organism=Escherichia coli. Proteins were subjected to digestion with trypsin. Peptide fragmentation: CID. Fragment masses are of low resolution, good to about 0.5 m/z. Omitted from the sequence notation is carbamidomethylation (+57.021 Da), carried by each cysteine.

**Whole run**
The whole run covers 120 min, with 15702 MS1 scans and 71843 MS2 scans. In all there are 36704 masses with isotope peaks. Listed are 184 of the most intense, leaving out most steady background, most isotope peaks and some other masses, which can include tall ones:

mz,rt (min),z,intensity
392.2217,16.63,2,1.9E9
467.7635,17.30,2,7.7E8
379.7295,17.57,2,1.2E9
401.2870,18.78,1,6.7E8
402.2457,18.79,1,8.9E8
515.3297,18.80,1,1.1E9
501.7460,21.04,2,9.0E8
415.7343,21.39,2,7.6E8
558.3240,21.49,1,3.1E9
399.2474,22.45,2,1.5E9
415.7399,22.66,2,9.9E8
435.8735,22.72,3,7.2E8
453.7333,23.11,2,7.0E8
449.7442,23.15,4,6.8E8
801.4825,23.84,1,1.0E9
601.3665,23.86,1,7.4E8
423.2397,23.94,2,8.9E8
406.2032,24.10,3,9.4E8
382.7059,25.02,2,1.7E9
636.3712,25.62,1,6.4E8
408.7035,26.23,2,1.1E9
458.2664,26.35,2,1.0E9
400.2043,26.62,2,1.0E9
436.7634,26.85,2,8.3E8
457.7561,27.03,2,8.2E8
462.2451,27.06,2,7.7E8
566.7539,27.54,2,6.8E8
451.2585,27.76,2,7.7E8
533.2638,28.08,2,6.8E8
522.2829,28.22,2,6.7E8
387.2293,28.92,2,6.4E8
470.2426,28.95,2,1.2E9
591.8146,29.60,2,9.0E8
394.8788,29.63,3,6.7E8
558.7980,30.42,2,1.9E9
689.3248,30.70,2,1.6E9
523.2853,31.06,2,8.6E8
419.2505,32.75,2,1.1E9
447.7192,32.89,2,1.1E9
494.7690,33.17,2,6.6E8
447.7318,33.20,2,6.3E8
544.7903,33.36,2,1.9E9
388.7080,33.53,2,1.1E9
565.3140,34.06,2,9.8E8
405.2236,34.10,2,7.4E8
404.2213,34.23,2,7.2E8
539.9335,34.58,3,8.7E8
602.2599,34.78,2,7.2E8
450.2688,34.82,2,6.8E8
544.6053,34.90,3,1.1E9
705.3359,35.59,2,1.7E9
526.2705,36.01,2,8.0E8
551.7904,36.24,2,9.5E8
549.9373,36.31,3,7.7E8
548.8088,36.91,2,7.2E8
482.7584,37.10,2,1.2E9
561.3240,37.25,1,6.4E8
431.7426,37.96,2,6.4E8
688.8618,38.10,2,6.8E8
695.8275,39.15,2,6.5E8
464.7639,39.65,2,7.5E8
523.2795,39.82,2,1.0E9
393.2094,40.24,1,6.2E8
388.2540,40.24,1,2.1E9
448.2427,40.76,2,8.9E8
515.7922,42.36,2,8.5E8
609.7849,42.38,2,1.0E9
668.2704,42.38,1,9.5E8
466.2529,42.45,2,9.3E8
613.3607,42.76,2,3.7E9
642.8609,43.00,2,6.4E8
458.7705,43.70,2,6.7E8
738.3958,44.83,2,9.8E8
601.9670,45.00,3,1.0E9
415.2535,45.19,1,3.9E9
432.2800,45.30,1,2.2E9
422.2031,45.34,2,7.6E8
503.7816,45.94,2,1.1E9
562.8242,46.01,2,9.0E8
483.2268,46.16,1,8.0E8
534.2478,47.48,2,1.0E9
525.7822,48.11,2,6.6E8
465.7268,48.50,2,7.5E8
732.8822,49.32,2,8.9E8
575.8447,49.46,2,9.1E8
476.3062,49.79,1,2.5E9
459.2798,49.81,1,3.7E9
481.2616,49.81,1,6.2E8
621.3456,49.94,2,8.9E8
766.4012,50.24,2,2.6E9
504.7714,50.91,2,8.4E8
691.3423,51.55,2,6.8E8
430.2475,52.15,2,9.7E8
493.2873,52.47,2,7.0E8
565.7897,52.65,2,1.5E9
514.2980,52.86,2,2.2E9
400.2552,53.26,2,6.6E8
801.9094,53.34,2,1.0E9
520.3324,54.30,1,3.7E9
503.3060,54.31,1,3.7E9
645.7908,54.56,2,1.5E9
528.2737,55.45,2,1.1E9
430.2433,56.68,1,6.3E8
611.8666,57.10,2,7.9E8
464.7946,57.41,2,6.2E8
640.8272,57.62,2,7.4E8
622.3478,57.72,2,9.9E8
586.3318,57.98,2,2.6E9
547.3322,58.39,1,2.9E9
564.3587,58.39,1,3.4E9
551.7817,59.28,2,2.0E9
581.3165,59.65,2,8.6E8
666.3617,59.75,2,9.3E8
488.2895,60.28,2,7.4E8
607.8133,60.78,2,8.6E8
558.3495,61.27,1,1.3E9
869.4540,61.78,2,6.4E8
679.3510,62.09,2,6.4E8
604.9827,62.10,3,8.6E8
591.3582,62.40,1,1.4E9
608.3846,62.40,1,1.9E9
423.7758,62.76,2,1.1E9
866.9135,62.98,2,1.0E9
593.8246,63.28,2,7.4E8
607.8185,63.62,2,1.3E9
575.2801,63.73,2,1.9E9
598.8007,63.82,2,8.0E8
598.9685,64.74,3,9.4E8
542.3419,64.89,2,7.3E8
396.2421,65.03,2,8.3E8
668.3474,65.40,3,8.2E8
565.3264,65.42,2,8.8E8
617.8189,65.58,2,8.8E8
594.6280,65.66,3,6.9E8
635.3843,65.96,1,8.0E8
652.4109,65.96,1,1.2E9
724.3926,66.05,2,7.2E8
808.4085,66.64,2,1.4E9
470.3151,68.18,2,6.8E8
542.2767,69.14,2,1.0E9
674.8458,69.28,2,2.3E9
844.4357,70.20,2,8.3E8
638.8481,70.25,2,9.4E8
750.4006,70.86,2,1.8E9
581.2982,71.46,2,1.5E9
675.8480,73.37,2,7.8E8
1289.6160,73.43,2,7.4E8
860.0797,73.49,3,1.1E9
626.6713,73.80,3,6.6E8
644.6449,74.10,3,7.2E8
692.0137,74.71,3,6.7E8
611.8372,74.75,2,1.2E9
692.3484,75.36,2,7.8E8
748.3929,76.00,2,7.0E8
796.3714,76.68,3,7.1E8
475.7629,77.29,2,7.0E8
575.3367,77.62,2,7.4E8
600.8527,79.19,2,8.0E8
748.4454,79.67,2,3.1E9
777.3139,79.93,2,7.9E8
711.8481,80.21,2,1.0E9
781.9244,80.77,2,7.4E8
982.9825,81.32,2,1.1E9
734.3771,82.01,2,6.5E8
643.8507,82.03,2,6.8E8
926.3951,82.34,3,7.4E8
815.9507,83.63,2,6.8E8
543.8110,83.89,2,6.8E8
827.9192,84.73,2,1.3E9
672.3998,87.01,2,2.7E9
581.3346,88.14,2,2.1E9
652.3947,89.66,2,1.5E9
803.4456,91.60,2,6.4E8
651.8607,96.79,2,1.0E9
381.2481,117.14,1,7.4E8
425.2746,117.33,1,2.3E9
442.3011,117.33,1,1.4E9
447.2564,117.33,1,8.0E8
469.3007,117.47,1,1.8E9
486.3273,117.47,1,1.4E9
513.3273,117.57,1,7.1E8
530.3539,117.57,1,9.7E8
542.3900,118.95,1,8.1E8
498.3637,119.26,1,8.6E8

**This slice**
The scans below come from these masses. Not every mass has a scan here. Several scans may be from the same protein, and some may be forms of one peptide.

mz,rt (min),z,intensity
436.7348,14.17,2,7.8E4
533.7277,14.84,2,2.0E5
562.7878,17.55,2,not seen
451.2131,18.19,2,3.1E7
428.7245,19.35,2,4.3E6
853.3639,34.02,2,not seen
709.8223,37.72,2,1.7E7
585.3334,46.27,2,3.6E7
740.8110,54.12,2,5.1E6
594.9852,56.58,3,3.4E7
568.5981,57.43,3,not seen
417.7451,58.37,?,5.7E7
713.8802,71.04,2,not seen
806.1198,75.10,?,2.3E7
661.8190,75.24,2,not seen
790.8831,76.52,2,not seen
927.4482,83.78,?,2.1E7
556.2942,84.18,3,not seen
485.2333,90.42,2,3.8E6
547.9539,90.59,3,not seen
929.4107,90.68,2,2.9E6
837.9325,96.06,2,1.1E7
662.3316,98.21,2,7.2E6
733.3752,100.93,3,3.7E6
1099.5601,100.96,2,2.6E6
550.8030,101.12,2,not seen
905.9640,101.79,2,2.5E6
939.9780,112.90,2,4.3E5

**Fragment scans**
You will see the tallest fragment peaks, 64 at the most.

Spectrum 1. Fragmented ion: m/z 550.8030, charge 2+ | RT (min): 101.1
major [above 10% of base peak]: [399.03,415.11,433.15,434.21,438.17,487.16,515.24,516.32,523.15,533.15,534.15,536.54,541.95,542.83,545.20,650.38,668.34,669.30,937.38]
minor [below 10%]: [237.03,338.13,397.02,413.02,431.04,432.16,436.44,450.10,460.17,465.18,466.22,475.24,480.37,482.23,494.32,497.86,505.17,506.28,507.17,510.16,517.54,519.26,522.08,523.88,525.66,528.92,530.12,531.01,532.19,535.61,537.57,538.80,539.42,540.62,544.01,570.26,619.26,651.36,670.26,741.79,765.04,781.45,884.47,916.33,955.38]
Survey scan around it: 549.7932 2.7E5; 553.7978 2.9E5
Rank 1: AIPLSWLATE
Confidence in the match: 30%
Next best: nothing close
Protein: Uncharacterized protein YgeY (ygeY, P65809), if the peptide is right
Annotation: 415.11 y4-H2O, 433.15 y4, 434.21 y4 M+1, 482.23 b5, 541.95 prec-H2O++, 619.26 y5, 650.38 b6-H2O, 651.36 b6-H2O M+1, 668.34 b6, 669.30 b6 M+1, 781.45 b7, 916.33 y8

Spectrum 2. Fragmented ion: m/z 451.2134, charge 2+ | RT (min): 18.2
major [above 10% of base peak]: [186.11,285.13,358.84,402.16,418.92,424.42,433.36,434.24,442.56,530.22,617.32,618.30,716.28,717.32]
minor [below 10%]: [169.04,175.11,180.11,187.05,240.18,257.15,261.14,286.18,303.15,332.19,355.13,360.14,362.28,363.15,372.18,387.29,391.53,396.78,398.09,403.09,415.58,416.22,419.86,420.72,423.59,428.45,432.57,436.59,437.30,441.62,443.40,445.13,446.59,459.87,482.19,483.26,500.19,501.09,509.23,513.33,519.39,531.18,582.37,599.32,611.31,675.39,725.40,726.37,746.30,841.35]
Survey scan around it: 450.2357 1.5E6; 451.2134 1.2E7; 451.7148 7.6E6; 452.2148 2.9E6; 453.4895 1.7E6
Rank 1: ANVSQVM[Oxidation]H
Confidence in the match: 99%
Next best: nothing close
Protein: Ribose-phosphate pyrophosphokinase (prs, P0A719)
Annotation: 169.04 b2-NH3, 186.11 b2, 257.15 a3, 285.13 b3, 303.15 y2, 355.13 b4-NH3, 358.84 y6++, 372.18 b4, 402.16 y3, 403.09 y3 M+1, 442.56 prec-H2O++, 482.19 b5-H2O, 483.26 b5-NH3, 500.19 b5, 530.22 y4, 531.18 y4 M+1, 582.37 b6-NH3, 617.32 y5, 618.30 y5 M+1, 716.28 y6, 717.32 y6 M+1, 746.30 b7

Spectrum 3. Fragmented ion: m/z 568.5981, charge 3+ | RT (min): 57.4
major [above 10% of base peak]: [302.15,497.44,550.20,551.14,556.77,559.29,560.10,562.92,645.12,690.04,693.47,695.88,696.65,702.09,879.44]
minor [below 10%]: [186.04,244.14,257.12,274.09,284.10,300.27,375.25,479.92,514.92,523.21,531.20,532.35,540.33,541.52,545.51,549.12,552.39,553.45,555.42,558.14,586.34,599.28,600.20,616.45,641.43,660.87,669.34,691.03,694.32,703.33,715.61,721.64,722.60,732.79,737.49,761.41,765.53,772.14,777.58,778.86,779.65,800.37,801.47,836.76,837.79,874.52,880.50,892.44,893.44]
Rank 1: DWNGLGTSVM[Oxidation]EVSHR
Confidence in the match: 60%
Next best: nothing close
Protein: Phosphoserine aminotransferase (serC, P23721), if the peptide is right
Annotation: 274.09 a2, 284.10 b2-H2O, 302.15 b2, 560.10 y10++, 562.92 prec-H2O+++, 586.34 b5, 616.45 y11++, 645.12 y12++, 702.09 y13++

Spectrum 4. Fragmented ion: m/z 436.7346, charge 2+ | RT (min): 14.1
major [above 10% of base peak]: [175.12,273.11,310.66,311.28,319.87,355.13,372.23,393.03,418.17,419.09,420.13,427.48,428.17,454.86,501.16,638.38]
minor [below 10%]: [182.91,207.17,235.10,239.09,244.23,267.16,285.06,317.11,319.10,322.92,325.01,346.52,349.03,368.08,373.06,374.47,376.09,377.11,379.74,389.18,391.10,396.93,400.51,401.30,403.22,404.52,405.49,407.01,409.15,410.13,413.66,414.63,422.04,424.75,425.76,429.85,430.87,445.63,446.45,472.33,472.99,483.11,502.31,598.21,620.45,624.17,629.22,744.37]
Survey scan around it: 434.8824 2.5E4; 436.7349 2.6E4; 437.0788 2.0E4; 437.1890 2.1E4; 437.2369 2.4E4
Rank 1: YAHEKPK
Confidence in the match: 95%
Next best: nothing close
Protein: Bifunctional glutamine synthetase adenylyltransferase/adenylyl-removing enzyme (glnE, Q8XBM3)
Annotation: 207.17 a2, 235.10 b2, 244.23 y2, 310.66 y5-H2O++, 319.87 y5++, 372.23 y3 or b3, 427.48 prec-H2O++, 501.16 b4, 629.22 b5, 638.38 y5

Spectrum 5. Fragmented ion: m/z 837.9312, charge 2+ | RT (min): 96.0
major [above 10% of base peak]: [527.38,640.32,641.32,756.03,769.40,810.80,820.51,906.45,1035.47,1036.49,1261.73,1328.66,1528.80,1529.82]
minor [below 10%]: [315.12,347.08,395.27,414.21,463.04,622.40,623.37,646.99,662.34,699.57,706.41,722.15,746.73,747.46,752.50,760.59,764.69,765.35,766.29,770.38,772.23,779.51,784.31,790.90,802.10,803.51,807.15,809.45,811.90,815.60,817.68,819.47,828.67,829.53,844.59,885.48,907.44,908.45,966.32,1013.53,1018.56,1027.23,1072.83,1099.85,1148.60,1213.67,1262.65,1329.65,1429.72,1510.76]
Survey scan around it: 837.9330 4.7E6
Rank 1: DQAVLIEPFDTVTVQ
Confidence in the match: 99%
Next best: nothing close
Protein: Protein YdgH (ydgH, P76177)
Annotation: 315.12 b3, 347.08 y3, 414.21 b4, 527.38 b5, 622.40 b6-H2O, 623.37 b6-NH3, 640.32 b6, 641.32 b6 M+1, 662.34 y6, 752.50 b7-NH3, 769.40 b7, 770.38 b7 M+1, 809.45 y7, 906.45 y8, 907.44 y8 M+1, 1013.53 b9, 1018.56 y9-NH3, 1035.47 y9, 1036.49 y9 M+1, 1148.60 y10, 1261.73 y11, 1262.65 y11 M+1, 1328.66 b12, 1329.65 b12 M+1, 1429.72 b13, 1510.76 b14-H2O, 1528.80 b14, 1529.82 b14 M+1

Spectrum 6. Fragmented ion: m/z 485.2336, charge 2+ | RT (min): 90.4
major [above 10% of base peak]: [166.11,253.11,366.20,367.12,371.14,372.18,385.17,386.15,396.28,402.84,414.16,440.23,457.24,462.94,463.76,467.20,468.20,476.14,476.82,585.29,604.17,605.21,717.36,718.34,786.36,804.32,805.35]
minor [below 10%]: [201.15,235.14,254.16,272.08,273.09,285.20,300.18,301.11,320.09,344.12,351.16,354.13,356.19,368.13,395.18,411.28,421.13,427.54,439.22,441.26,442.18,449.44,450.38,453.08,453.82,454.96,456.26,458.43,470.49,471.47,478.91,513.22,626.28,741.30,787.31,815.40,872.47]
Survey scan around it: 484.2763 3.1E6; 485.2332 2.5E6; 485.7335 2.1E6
Rank 1: IDDLM[Oxidation]ISF
Confidence in the match: 99%
Next best: nothing close
Protein: Ribosomal protein uL16 3-hydroxylase (roxA, P27431)
Annotation: 166.11 y1, 201.15 a2, 235.14 y2-H2O, 253.11 y2, 344.12 b3, 366.20 y3, 367.12 y3 M+1, 439.22 b4-H2O, 457.24 b4, 458.43 b4 M+1, 476.14 prec-H2O++, 513.22 y4, 604.17 b5, 605.21 b5 M+1, 626.28 y5, 717.36 b6, 718.34 b6 M+1, 741.30 y6, 786.36 b7-H2O, 787.31 b7-H2O M+1, 804.32 b7, 805.35 b7 M+1

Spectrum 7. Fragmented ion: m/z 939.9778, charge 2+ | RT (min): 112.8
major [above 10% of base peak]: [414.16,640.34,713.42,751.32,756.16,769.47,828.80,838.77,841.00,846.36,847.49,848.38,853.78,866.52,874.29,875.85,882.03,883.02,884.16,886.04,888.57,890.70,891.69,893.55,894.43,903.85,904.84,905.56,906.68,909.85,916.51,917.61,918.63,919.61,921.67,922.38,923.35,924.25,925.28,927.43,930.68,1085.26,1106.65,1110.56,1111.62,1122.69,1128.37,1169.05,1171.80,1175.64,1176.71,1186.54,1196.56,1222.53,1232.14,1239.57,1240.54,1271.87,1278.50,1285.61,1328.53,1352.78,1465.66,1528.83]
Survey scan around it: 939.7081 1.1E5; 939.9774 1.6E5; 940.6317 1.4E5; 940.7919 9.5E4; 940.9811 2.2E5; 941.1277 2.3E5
Relative to scan 5, the neutral mass is about 204.09 Da heavier. Shared peaks include that scan's b4, b6, b7 and b14. Moved by the same mass: scan 5's y8 to 1110.56 (y10 here), y9 to 1239.57 (y11 here), y10 to 1352.78 (y12 here), y11 to 1465.66 (y13 here).
Rank 1: DQAVLIEPFDTVTVQGF
Confidence in the match: 99%
Next best: nothing close
Protein: Protein YdgH (ydgH, P76177)
Annotation: 414.16 b4, 640.34 b6, 751.32 y7 or b7-H2O, 769.47 b7, 848.38 b8-H2O or y8-H2O, 866.52 b8 or y8, 1110.56 y10, 1111.62 y10 M+1, 1222.53 y11-NH3, 1239.57 y11, 1240.54 y11 M+1, 1352.78 y12, 1465.66 y13, 1528.83 b14

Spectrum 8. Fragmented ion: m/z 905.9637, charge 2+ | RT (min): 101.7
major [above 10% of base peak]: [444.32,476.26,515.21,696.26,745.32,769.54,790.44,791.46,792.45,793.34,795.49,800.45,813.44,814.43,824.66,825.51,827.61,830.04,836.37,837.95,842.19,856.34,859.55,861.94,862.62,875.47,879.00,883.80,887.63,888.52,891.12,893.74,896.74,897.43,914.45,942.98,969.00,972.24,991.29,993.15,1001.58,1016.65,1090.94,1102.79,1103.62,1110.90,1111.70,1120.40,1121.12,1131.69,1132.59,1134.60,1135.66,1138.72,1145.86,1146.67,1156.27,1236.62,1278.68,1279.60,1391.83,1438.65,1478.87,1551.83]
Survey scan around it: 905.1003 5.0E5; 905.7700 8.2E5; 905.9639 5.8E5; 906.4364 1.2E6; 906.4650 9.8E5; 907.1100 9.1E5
Rank 1: ANFSLFDDTDQLALLK
Confidence in the match: 99%
Next best: nothing close
Protein: ATP-dependent DNA helicase Rep (rep, P09980)
Annotation: 444.32 y4, 515.21 b5-H2O, 795.49 b7, 800.45 y7, 813.44 y14++, 1016.65 y9, 1131.69 y10, 1132.59 y10 M+1, 1278.68 y11, 1279.60 y11 M+1, 1391.83 y12, 1438.65 b13, 1478.87 y13, 1551.83 b14

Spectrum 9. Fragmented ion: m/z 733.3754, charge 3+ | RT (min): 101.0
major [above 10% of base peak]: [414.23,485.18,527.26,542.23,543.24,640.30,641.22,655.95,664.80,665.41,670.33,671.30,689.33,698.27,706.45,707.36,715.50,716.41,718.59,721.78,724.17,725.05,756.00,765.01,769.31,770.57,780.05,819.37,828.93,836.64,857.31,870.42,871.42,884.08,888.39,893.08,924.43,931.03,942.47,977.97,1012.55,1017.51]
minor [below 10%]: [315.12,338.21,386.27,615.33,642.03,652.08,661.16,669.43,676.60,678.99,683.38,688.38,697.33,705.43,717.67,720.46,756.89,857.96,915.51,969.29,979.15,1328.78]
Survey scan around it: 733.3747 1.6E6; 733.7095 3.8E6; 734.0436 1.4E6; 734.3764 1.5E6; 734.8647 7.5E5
Against scan 5, the neutral mass is about 523.26 Da heavier. Shared peaks include that scan's b3, b4, b5, b6 and b12. Moved by the same mass: scan 5's y3 to 870.42 (y7 here).
Rank 1: DQAVLIEPFDTVTVQGFYR
Confidence in the match: 99%
Next best: nothing close
Protein: Protein YdgH (ydgH, P76177)
Annotation: 315.12 b3, 338.21 y2, 386.27 a4, 414.23 b4, 485.18 y3, 527.26 b5, 542.23 y4, 543.24 y4 M+1, 615.33 b11++, 640.30 b6, 641.22 b6 M+1, 655.95 b12-H2O++, 664.80 b12++, 670.33 y5, 671.30 y5 M+1, 706.45 b13-H2O++ or y12-H2O++, 715.50 y12++ or b13++, 756.00 b14-H2O++, 765.01 b14++, 769.31 y6, 780.05 y13++, 828.93 b15++, 836.64 y14++, 857.31 b16++, 870.42 y7, 871.42 y7 M+1, 884.08 y15-H2O++, 893.08 y15++, 931.03 b17++, 942.47 y16++, 977.97 y17++, 1012.55 b18++, 1328.78 b12

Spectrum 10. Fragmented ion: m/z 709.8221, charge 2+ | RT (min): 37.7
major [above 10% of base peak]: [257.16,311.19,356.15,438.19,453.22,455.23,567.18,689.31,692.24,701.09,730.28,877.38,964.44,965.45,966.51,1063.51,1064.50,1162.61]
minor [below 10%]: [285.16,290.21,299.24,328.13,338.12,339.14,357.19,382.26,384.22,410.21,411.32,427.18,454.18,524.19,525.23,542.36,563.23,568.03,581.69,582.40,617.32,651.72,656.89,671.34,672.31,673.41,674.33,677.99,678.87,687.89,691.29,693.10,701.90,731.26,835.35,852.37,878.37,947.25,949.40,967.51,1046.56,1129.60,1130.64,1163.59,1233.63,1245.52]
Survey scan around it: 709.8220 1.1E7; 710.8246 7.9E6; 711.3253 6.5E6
Rank 1: ANAVVSM[Oxidation]YNYDR
Confidence in the match: 99%
Next best: nothing close
Protein: Uncharacterized protein YgeY (ygeY, P65809)
Annotation: 257.16 b3, 290.21 y2, 338.12 b4-H2O, 339.14 b4-NH3, 356.15 b4, 357.19 b4 M+1, 438.19 b5-NH3, 453.22 y3, 454.18 y3 M+1, 455.23 b5, 525.23 b6-NH3, 542.36 b6, 567.18 y4, 568.03 y4 M+1, 617.32 y10++, 671.34 b7-H2O, 672.31 b7-NH3, 673.41 b7-NH3 M+1, 689.31 b7, 701.09 prec-H2O++, 730.28 y5, 731.26 y5 M+1, 835.35 b8-NH3, 852.37 b8, 877.38 y6, 878.37 y6 M+1, 949.40 b9-NH3, 964.44 y7, 965.45 y7 M+1, 966.51 b9, 967.51 b9 M+1, 1063.51 y8, 1064.50 y8 M+1, 1129.60 b10, 1130.64 b10 M+1, 1162.61 y9, 1163.59 y9 M+1, 1233.63 y10

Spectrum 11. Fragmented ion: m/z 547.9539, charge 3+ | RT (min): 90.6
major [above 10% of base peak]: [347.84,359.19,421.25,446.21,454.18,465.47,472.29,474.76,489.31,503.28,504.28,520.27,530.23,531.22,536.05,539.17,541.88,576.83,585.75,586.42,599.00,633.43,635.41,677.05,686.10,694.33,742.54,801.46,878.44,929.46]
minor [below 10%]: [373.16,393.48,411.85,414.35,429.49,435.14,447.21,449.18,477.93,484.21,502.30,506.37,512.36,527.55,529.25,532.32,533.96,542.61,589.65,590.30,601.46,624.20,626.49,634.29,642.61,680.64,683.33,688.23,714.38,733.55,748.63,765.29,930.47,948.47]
Rank 1: GTLTVSEIFFTSPSR
Confidence in the match: 99%
Next best: nothing close
Protein: Uncharacterized protein YgeY (ygeY, P65809)
Annotation: 347.84 y6++, 359.19 y3, 373.16 b4, 421.25 y7++, 446.21 y4, 447.21 y4 M+1, 454.18 b5-H2O, 472.29 b5, 474.76 b9++, 477.93 y8++, 529.25 y5-H2O, 530.23 y5-NH3, 531.22 y5-NH3 M+1, 539.17 b10-H2O++, 585.75 y10++, 599.00 b11++, 635.41 y11++, 642.61 b12++, 686.10 y12++, 688.23 b7, 694.33 y6, 742.54 y13++, 801.46 b8, 948.47 b9

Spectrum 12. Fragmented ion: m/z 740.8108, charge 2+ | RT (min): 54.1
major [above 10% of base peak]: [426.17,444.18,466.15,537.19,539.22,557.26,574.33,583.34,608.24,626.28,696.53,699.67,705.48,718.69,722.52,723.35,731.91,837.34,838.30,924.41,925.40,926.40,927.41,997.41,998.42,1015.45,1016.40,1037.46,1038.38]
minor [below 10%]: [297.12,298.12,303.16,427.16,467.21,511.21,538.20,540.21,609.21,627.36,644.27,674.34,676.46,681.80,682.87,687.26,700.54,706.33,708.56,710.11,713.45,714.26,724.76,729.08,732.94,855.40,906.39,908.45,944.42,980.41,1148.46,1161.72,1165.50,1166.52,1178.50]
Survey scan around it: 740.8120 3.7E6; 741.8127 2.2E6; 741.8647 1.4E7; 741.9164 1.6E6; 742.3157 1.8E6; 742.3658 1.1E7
Rank 1: EWQLSDNAAYM[Oxidation]H
Confidence in the match: 99%
Next best: nothing close
Protein: Phosphoserine aminotransferase (serC, P23721)
Annotation: 298.12 b2-H2O, 303.16 y2, 426.17 b3-H2O, 444.18 b3, 466.15 y3, 467.21 y3 M+1, 537.19 y4, 538.20 y4 M+1, 539.22 b4-H2O, 557.26 b4, 574.33 y10-H2O++, 583.34 y10++, 608.24 y5, 609.21 y5 M+1, 626.28 b5-H2O, 644.27 b5, 676.46 y11++, 722.52 y6, 731.91 prec-H2O++, 837.34 y7, 838.30 y7 M+1, 855.40 b7-H2O, 906.39 y8-H2O, 924.41 y8, 925.40 y8 M+1, 926.40 b8-H2O, 944.42 b8, 997.41 b9-H2O, 1015.45 b9, 1016.40 b9 M+1, 1037.46 y9, 1038.38 y9 M+1, 1148.46 y10-NH3, 1165.50 y10, 1166.52 y10 M+1, 1178.50 b10

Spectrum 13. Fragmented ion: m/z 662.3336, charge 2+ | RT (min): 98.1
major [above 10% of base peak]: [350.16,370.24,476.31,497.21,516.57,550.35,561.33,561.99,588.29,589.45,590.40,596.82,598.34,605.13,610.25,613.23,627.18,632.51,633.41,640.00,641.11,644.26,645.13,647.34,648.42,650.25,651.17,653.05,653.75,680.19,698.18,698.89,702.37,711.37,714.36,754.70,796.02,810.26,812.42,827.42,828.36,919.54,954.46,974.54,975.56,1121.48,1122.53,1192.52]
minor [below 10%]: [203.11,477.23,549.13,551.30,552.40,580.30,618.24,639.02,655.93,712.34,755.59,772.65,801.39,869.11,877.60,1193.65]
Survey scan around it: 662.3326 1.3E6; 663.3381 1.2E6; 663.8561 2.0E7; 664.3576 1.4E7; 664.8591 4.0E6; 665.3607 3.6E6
Rank 1: AQGINETLFM[Oxidation]AL
Confidence in the match: 99%
Next best: nothing close
Protein: Transcriptional repressor MprA (mprA, P0ACS1)
Annotation: 203.11 y2, 350.16 y3, 370.24 b4, 497.21 y4, 610.25 y5, 613.23 b6, 653.75 prec-H2O++, 711.37 y6, 712.34 y6 M+1, 714.36 b7, 827.42 b8, 828.36 b8 M+1, 954.46 y8, 974.54 b9, 975.56 b9 M+1, 1121.48 b10, 1122.53 b10 M+1, 1192.52 b11, 1193.65 b11 M+1

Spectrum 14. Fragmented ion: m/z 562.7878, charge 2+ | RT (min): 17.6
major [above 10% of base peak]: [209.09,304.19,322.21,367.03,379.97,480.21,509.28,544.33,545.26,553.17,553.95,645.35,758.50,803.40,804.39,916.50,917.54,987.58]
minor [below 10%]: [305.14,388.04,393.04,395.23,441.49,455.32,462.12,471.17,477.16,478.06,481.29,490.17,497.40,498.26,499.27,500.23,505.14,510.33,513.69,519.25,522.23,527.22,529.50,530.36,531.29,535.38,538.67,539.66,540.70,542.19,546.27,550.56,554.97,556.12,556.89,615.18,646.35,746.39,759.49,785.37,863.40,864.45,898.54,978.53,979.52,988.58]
Rank 1: HAIGTPASQDK
Confidence in the match: 99%
Next best: nothing close
Protein: Protease 2 (ptrB, P24555)
Annotation: 209.09 b2, 304.19 b3-H2O, 322.21 b3, 477.16 y4, 480.21 b5, 481.29 b5 M+1, 530.36 y5-H2O, 531.29 y5-NH3, 553.95 prec-H2O++, 645.35 y6, 646.35 y6 M+1, 746.39 y7, 785.37 y8-H2O, 803.40 y8, 804.39 y8 M+1, 863.40 b9, 898.54 y9-H2O, 916.50 y9, 917.54 y9 M+1, 978.53 b10, 979.52 b10 M+1, 987.58 y10, 988.58 y10 M+1

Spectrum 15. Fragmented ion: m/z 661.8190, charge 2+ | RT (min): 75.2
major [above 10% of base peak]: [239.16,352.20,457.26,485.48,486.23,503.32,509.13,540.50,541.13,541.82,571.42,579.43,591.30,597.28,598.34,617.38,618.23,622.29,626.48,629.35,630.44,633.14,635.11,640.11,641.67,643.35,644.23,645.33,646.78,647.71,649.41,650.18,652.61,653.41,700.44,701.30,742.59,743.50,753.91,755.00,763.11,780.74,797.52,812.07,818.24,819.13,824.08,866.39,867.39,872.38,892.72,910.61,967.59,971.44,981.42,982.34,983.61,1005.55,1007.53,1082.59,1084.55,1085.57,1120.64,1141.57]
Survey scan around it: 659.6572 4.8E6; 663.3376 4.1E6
Rank 1: VEIDPM[Oxidation]GNVLGY
Confidence in the match: 99%
Next best: nothing close
Protein: Uncharacterized protein YgeY (ygeY, P65809)
Annotation: 239.16 y2, 352.20 y3, 457.26 b4, 622.29 y6, 652.61 prec-H2O++, 701.30 b6, 866.39 y8, 867.39 y8 M+1, 872.38 b8, 971.44 b9, 981.42 y9, 982.34 y9 M+1, 1084.55 b10, 1085.57 b10 M+1, 1141.57 b11

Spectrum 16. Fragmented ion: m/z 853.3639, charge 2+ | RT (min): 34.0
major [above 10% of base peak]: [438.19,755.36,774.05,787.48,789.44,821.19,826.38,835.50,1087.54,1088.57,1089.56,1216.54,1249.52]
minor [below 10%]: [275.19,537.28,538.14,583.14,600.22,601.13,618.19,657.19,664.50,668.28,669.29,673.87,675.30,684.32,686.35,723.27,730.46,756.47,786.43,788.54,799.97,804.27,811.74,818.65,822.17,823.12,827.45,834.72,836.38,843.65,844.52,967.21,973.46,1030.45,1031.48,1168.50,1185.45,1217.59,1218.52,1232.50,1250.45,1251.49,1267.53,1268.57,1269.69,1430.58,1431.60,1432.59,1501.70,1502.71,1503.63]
Rank 1: GTSDQEGGM[Oxidation]ASMVYAGK isolated at M+1
Confidence in the match: 99%
Next best: nothing close
Protein: Uncharacterized protein YgeY (ygeY, P65809)
Annotation: 275.19 y3, 438.19 y4, 537.28 y5, 538.14 y5 M+1, 600.22 b6-H2O, 618.19 b6, 657.19 b7-H2O, 668.28 y6, 669.29 y6 M+1, 675.30 b7, 730.46 y14++, 755.36 y7, 756.47 y7 M+1, 774.05 y15++, 826.38 y8, 827.45 y8 M+1, 973.46 y9, 1030.45 y10, 1087.54 y11, 1088.57 y11 M+1, 1168.50 b12, 1216.54 y12, 1217.59 y12 M+1, 1249.52 b13-H2O, 1267.53 b13, 1268.57 b13 M+1, 1430.58 b14, 1431.60 b14 M+1, 1501.70 b15, 1502.71 b15 M+1

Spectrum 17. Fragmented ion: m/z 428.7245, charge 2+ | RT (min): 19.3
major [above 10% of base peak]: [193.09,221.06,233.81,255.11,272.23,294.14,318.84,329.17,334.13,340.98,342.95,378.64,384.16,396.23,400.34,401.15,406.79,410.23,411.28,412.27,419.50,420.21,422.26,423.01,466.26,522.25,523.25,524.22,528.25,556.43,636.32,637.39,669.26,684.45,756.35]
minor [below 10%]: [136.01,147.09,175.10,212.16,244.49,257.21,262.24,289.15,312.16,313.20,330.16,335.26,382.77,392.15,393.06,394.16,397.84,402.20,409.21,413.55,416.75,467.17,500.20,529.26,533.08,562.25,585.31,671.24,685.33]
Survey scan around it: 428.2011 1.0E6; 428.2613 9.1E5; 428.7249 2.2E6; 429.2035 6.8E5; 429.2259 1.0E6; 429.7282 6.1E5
Rank 1: GYIGHGPR
Confidence in the match: 99%
Next best: nothing close
Protein: Uncharacterized protein YgeY (ygeY, P65809)
Annotation: 136.01 imm(Y), 175.10 y1, 193.09 a2, 221.06 b2, 233.81 y4++, 255.11 y2-NH3, 262.24 y5++, 272.23 y2, 312.16 y3-NH3, 318.84 y6++, 329.17 y3, 334.13 b3, 400.34 y7++, 419.50 prec-H2O++, 466.26 y4, 467.17 y4 M+1, 500.20 a5, 523.25 y5, 524.22 y5 M+1, 528.25 b5, 529.26 b5 M+1, 585.31 b6, 636.32 y6, 637.39 y6 M+1

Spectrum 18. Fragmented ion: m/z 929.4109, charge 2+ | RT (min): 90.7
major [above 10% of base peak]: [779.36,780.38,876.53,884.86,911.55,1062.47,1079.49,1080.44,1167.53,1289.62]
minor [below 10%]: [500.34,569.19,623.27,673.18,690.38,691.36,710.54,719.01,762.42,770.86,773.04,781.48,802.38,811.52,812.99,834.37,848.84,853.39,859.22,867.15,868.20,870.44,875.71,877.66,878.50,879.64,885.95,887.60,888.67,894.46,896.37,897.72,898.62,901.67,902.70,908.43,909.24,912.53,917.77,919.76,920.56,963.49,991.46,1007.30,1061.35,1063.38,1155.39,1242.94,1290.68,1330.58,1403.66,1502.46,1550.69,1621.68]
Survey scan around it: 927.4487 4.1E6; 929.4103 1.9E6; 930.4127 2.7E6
Rank 1: EGNNLYCEVPINFAM[Oxidation]A
Confidence in the match: 99%
Next best: nothing close
Protein: Chaperone protein DnaJ (dnaJ, P08622)
Annotation: 500.34 a5, 569.19 y5, 691.36 b6, 762.42 y7-NH3, 779.36 y7, 780.38 y7 M+1, 834.37 b7-NH3, 878.50 y8, 963.49 b8-NH3, 1061.35 b9-H2O, 1062.47 b9-NH3, 1063.38 b9-NH3 M+1, 1079.49 b9, 1080.44 b9 M+1, 1167.53 y10, 1289.62 b11, 1290.68 b11 M+1, 1330.58 y11, 1403.66 b12, 1550.69 b13, 1621.68 b14

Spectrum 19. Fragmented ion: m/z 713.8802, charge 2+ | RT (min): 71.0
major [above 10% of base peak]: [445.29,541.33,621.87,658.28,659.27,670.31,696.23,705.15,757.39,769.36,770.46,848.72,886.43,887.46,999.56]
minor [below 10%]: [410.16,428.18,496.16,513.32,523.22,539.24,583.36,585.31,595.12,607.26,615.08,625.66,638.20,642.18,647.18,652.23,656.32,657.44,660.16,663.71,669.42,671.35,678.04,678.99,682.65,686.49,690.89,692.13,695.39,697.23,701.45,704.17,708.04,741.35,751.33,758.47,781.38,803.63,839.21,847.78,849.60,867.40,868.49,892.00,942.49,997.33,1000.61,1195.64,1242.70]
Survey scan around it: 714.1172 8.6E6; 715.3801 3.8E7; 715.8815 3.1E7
Rank 1: ALGGEIEVPTLDGR
Confidence in the match: 99%
Next best: nothing close
Protein: Chaperone protein DnaJ (dnaJ, P08622)
Annotation: 410.16 b5-H2O, 428.18 b5, 513.32 a6, 523.22 b6-H2O, 541.33 b6, 621.87 y12++, 652.23 b7-H2O, 658.28 y6, 659.27 y6 M+1, 670.31 b7, 671.35 b7 M+1, 705.15 prec-H2O++, 741.35 a8, 751.33 b8-H2O, 757.39 y7, 758.47 y7 M+1, 769.36 b8, 770.46 b8 M+1, 868.49 y8-H2O, 886.43 y8, 887.46 y8 M+1, 999.56 y9, 1000.61 y9 M+1, 1195.64 b12, 1242.70 y12

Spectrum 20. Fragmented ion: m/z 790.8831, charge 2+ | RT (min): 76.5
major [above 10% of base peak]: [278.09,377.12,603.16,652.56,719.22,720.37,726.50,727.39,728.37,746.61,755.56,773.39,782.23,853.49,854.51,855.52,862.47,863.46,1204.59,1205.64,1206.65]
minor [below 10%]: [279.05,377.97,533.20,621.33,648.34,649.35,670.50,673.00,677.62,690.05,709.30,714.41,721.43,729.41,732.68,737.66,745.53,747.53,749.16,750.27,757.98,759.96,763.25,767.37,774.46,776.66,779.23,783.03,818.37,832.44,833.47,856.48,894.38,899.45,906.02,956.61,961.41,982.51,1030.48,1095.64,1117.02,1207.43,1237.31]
Rank 1: M[Dioxidation]NVPFQLADSALDK
Confidence in the match: 90%
Next best: nothing close
Protein: Phosphoserine aminotransferase (serC, P23721)
Annotation: 278.09 b2, 377.12 b3, 377.97 b3 M+1, 533.20 y5, 603.16 b5-H2O, 621.33 b5, 648.34 y6, 652.56 y12++, 719.22 y7, 832.44 y8, 862.47 b7, 1030.48 b9-H2O, 1204.59 y11

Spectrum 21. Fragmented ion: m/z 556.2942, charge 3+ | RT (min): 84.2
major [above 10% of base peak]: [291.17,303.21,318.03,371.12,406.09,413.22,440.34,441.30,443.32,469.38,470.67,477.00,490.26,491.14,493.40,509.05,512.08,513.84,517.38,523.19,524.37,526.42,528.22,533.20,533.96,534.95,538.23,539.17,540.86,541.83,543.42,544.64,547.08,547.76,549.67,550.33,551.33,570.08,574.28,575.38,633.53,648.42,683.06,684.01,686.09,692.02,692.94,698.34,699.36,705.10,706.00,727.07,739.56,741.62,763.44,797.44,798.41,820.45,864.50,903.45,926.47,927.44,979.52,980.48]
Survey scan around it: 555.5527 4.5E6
Rank 1: ANVSQVMHIIGDVAGR
Confidence in the match: 99%
Next best: nothing close
Protein: Ribose-phosphate pyrophosphokinase (prs, P0A719)
Annotation: 303.21 y3, 469.38 y9++, 517.38 y5, 547.08 b10++, 574.28 y6, 575.38 y6 M+1, 633.53 b12++, 648.42 y12++, 683.06 b13++ or y13-H2O++, 692.02 y13++, 741.62 y14++, 980.48 b9

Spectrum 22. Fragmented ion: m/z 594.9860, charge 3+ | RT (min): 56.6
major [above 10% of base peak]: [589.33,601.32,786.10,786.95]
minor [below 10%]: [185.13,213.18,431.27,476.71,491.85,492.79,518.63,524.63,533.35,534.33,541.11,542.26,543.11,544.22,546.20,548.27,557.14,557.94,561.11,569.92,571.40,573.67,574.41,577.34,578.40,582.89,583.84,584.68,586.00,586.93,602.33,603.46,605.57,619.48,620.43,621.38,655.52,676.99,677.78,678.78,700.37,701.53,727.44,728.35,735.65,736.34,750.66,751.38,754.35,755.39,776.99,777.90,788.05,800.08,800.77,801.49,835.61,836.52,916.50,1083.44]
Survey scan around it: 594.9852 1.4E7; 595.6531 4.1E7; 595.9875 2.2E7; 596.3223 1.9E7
Rank 1: LVAM[Oxidation]DAHIDTVGIGNIK
Confidence in the match: 99%
Next best: nothing close
Protein: Uncharacterized protein YgeY (ygeY, P65809)
Annotation: 185.13 a2, 213.18 b2, 491.85 b9++, 542.26 b10++, 546.20 b5, 583.84 y11++, 601.32 y6, 602.33 y6 M+1, 619.48 y12++, 700.37 y7, 754.35 b7, 755.39 b7 M+1, 786.10 y15++, 801.49 y8, 835.61 y16++, 916.50 y9

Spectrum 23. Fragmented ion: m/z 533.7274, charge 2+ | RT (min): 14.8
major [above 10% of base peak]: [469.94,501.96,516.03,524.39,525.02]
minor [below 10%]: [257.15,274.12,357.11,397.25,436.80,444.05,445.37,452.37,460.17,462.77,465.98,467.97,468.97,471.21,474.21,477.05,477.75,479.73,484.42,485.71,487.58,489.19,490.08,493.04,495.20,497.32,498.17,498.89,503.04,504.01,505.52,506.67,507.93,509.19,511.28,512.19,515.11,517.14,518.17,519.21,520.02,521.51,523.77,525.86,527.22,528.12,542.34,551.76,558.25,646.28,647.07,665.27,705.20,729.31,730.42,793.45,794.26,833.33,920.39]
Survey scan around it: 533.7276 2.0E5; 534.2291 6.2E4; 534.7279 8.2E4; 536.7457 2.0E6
Rank 1: LCM[Oxidation]HM[Oxidation]QSK
Confidence in the match: 99%
Next best: nothing close
Protein: Transcriptional repressor MprA (mprA, P0ACS1)
Annotation: 274.12 b2, 477.05 y7++, 509.19 y4, 525.02 prec-H2O++, 558.25 b4, 646.28 y5, 705.20 b5, 793.45 y6, 794.26 y6 M+1, 920.39 b7

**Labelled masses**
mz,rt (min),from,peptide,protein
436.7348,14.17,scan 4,YAHEKPK,glnE
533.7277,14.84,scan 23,LCM[Oxidation]HM[Oxidation]QSK,mprA
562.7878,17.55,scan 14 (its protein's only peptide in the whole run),HAIGTPASQDK,ptrB (rests on one peptide)
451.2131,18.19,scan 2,ANVSQVM[Oxidation]H,prs
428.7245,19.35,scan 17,GYIGHGPR,ygeY
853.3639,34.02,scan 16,GTSDQEGGM[Oxidation]ASMVYAGK isolated at M+1,ygeY
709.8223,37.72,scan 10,ANAVVSM[Oxidation]YNYDR,ygeY
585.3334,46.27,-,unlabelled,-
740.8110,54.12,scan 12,EWQLSDNAAYM[Oxidation]H,serC
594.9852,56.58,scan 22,LVAM[Oxidation]DAHIDTVGIGNIK,ygeY
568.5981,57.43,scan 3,DWNGLGTSVM[Oxidation]EVSHR (uncertain),"serC, if the peptide is right"
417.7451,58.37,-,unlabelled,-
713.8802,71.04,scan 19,ALGGEIEVPTLDGR,dnaJ
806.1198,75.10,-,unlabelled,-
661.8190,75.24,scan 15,VEIDPM[Oxidation]GNVLGY,ygeY
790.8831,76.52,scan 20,M[Dioxidation]NVPFQLADSALDK,serC
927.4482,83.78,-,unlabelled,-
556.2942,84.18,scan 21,ANVSQVMHIIGDVAGR,prs
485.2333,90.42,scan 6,IDDLM[Oxidation]ISF,roxA
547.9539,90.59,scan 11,GTLTVSEIFFTSPSR,ygeY
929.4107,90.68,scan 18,EGNNLYCEVPINFAM[Oxidation]A,dnaJ
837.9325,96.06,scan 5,DQAVLIEPFDTVTVQ,ydgH
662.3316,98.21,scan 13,AQGINETLFM[Oxidation]AL,mprA
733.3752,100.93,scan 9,DQAVLIEPFDTVTVQGFYR,ydgH
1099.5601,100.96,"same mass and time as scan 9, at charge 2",DQAVLIEPFDTVTVQGFYR,ydgH
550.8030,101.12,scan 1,AIPLSWLATE (only a guess),"ygeY, if the peptide is right"
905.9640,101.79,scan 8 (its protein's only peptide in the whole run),ANFSLFDDTDQLALLK,rep (rests on one peptide)
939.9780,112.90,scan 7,DQAVLIEPFDTVTVQGF,ydgH

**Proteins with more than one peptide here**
- Scans 2 and 21: 2 peptides of Ribose-phosphate pyrophosphokinase (prs, P0A719). These scans cover residues 199-214 of its 315 residues.
- Scans 5, 7 and 9: 3 peptides of Protein YdgH (ydgH, P76177). These scans cover residues 113-131 of its 314 residues.
- Scans 10, 11, 15, 16, 17 and 22: 6 peptides of Uncharacterized protein YgeY (ygeY, P65809). These scans cover residues 57-91, 111-127, 237-251 and 288-299 of its 403 residues. Scan 1 may belong here too.
- Scans 12 and 20: 2 peptides of Phosphoserine aminotransferase (serC, P23721). These scans cover residues 136-147 and 298-311 of its 362 residues. Scan 3 may belong here too.
- Scans 13 and 23: 2 peptides of Transcriptional repressor MprA (mprA, P0ACS1). These scans cover residues 32-39 and 50-61 of its 176 residues.
- Scans 18 and 19: 2 peptides of Chaperone protein DnaJ (dnaJ, P08622). These scans cover residues 259-288 of its 376 residues.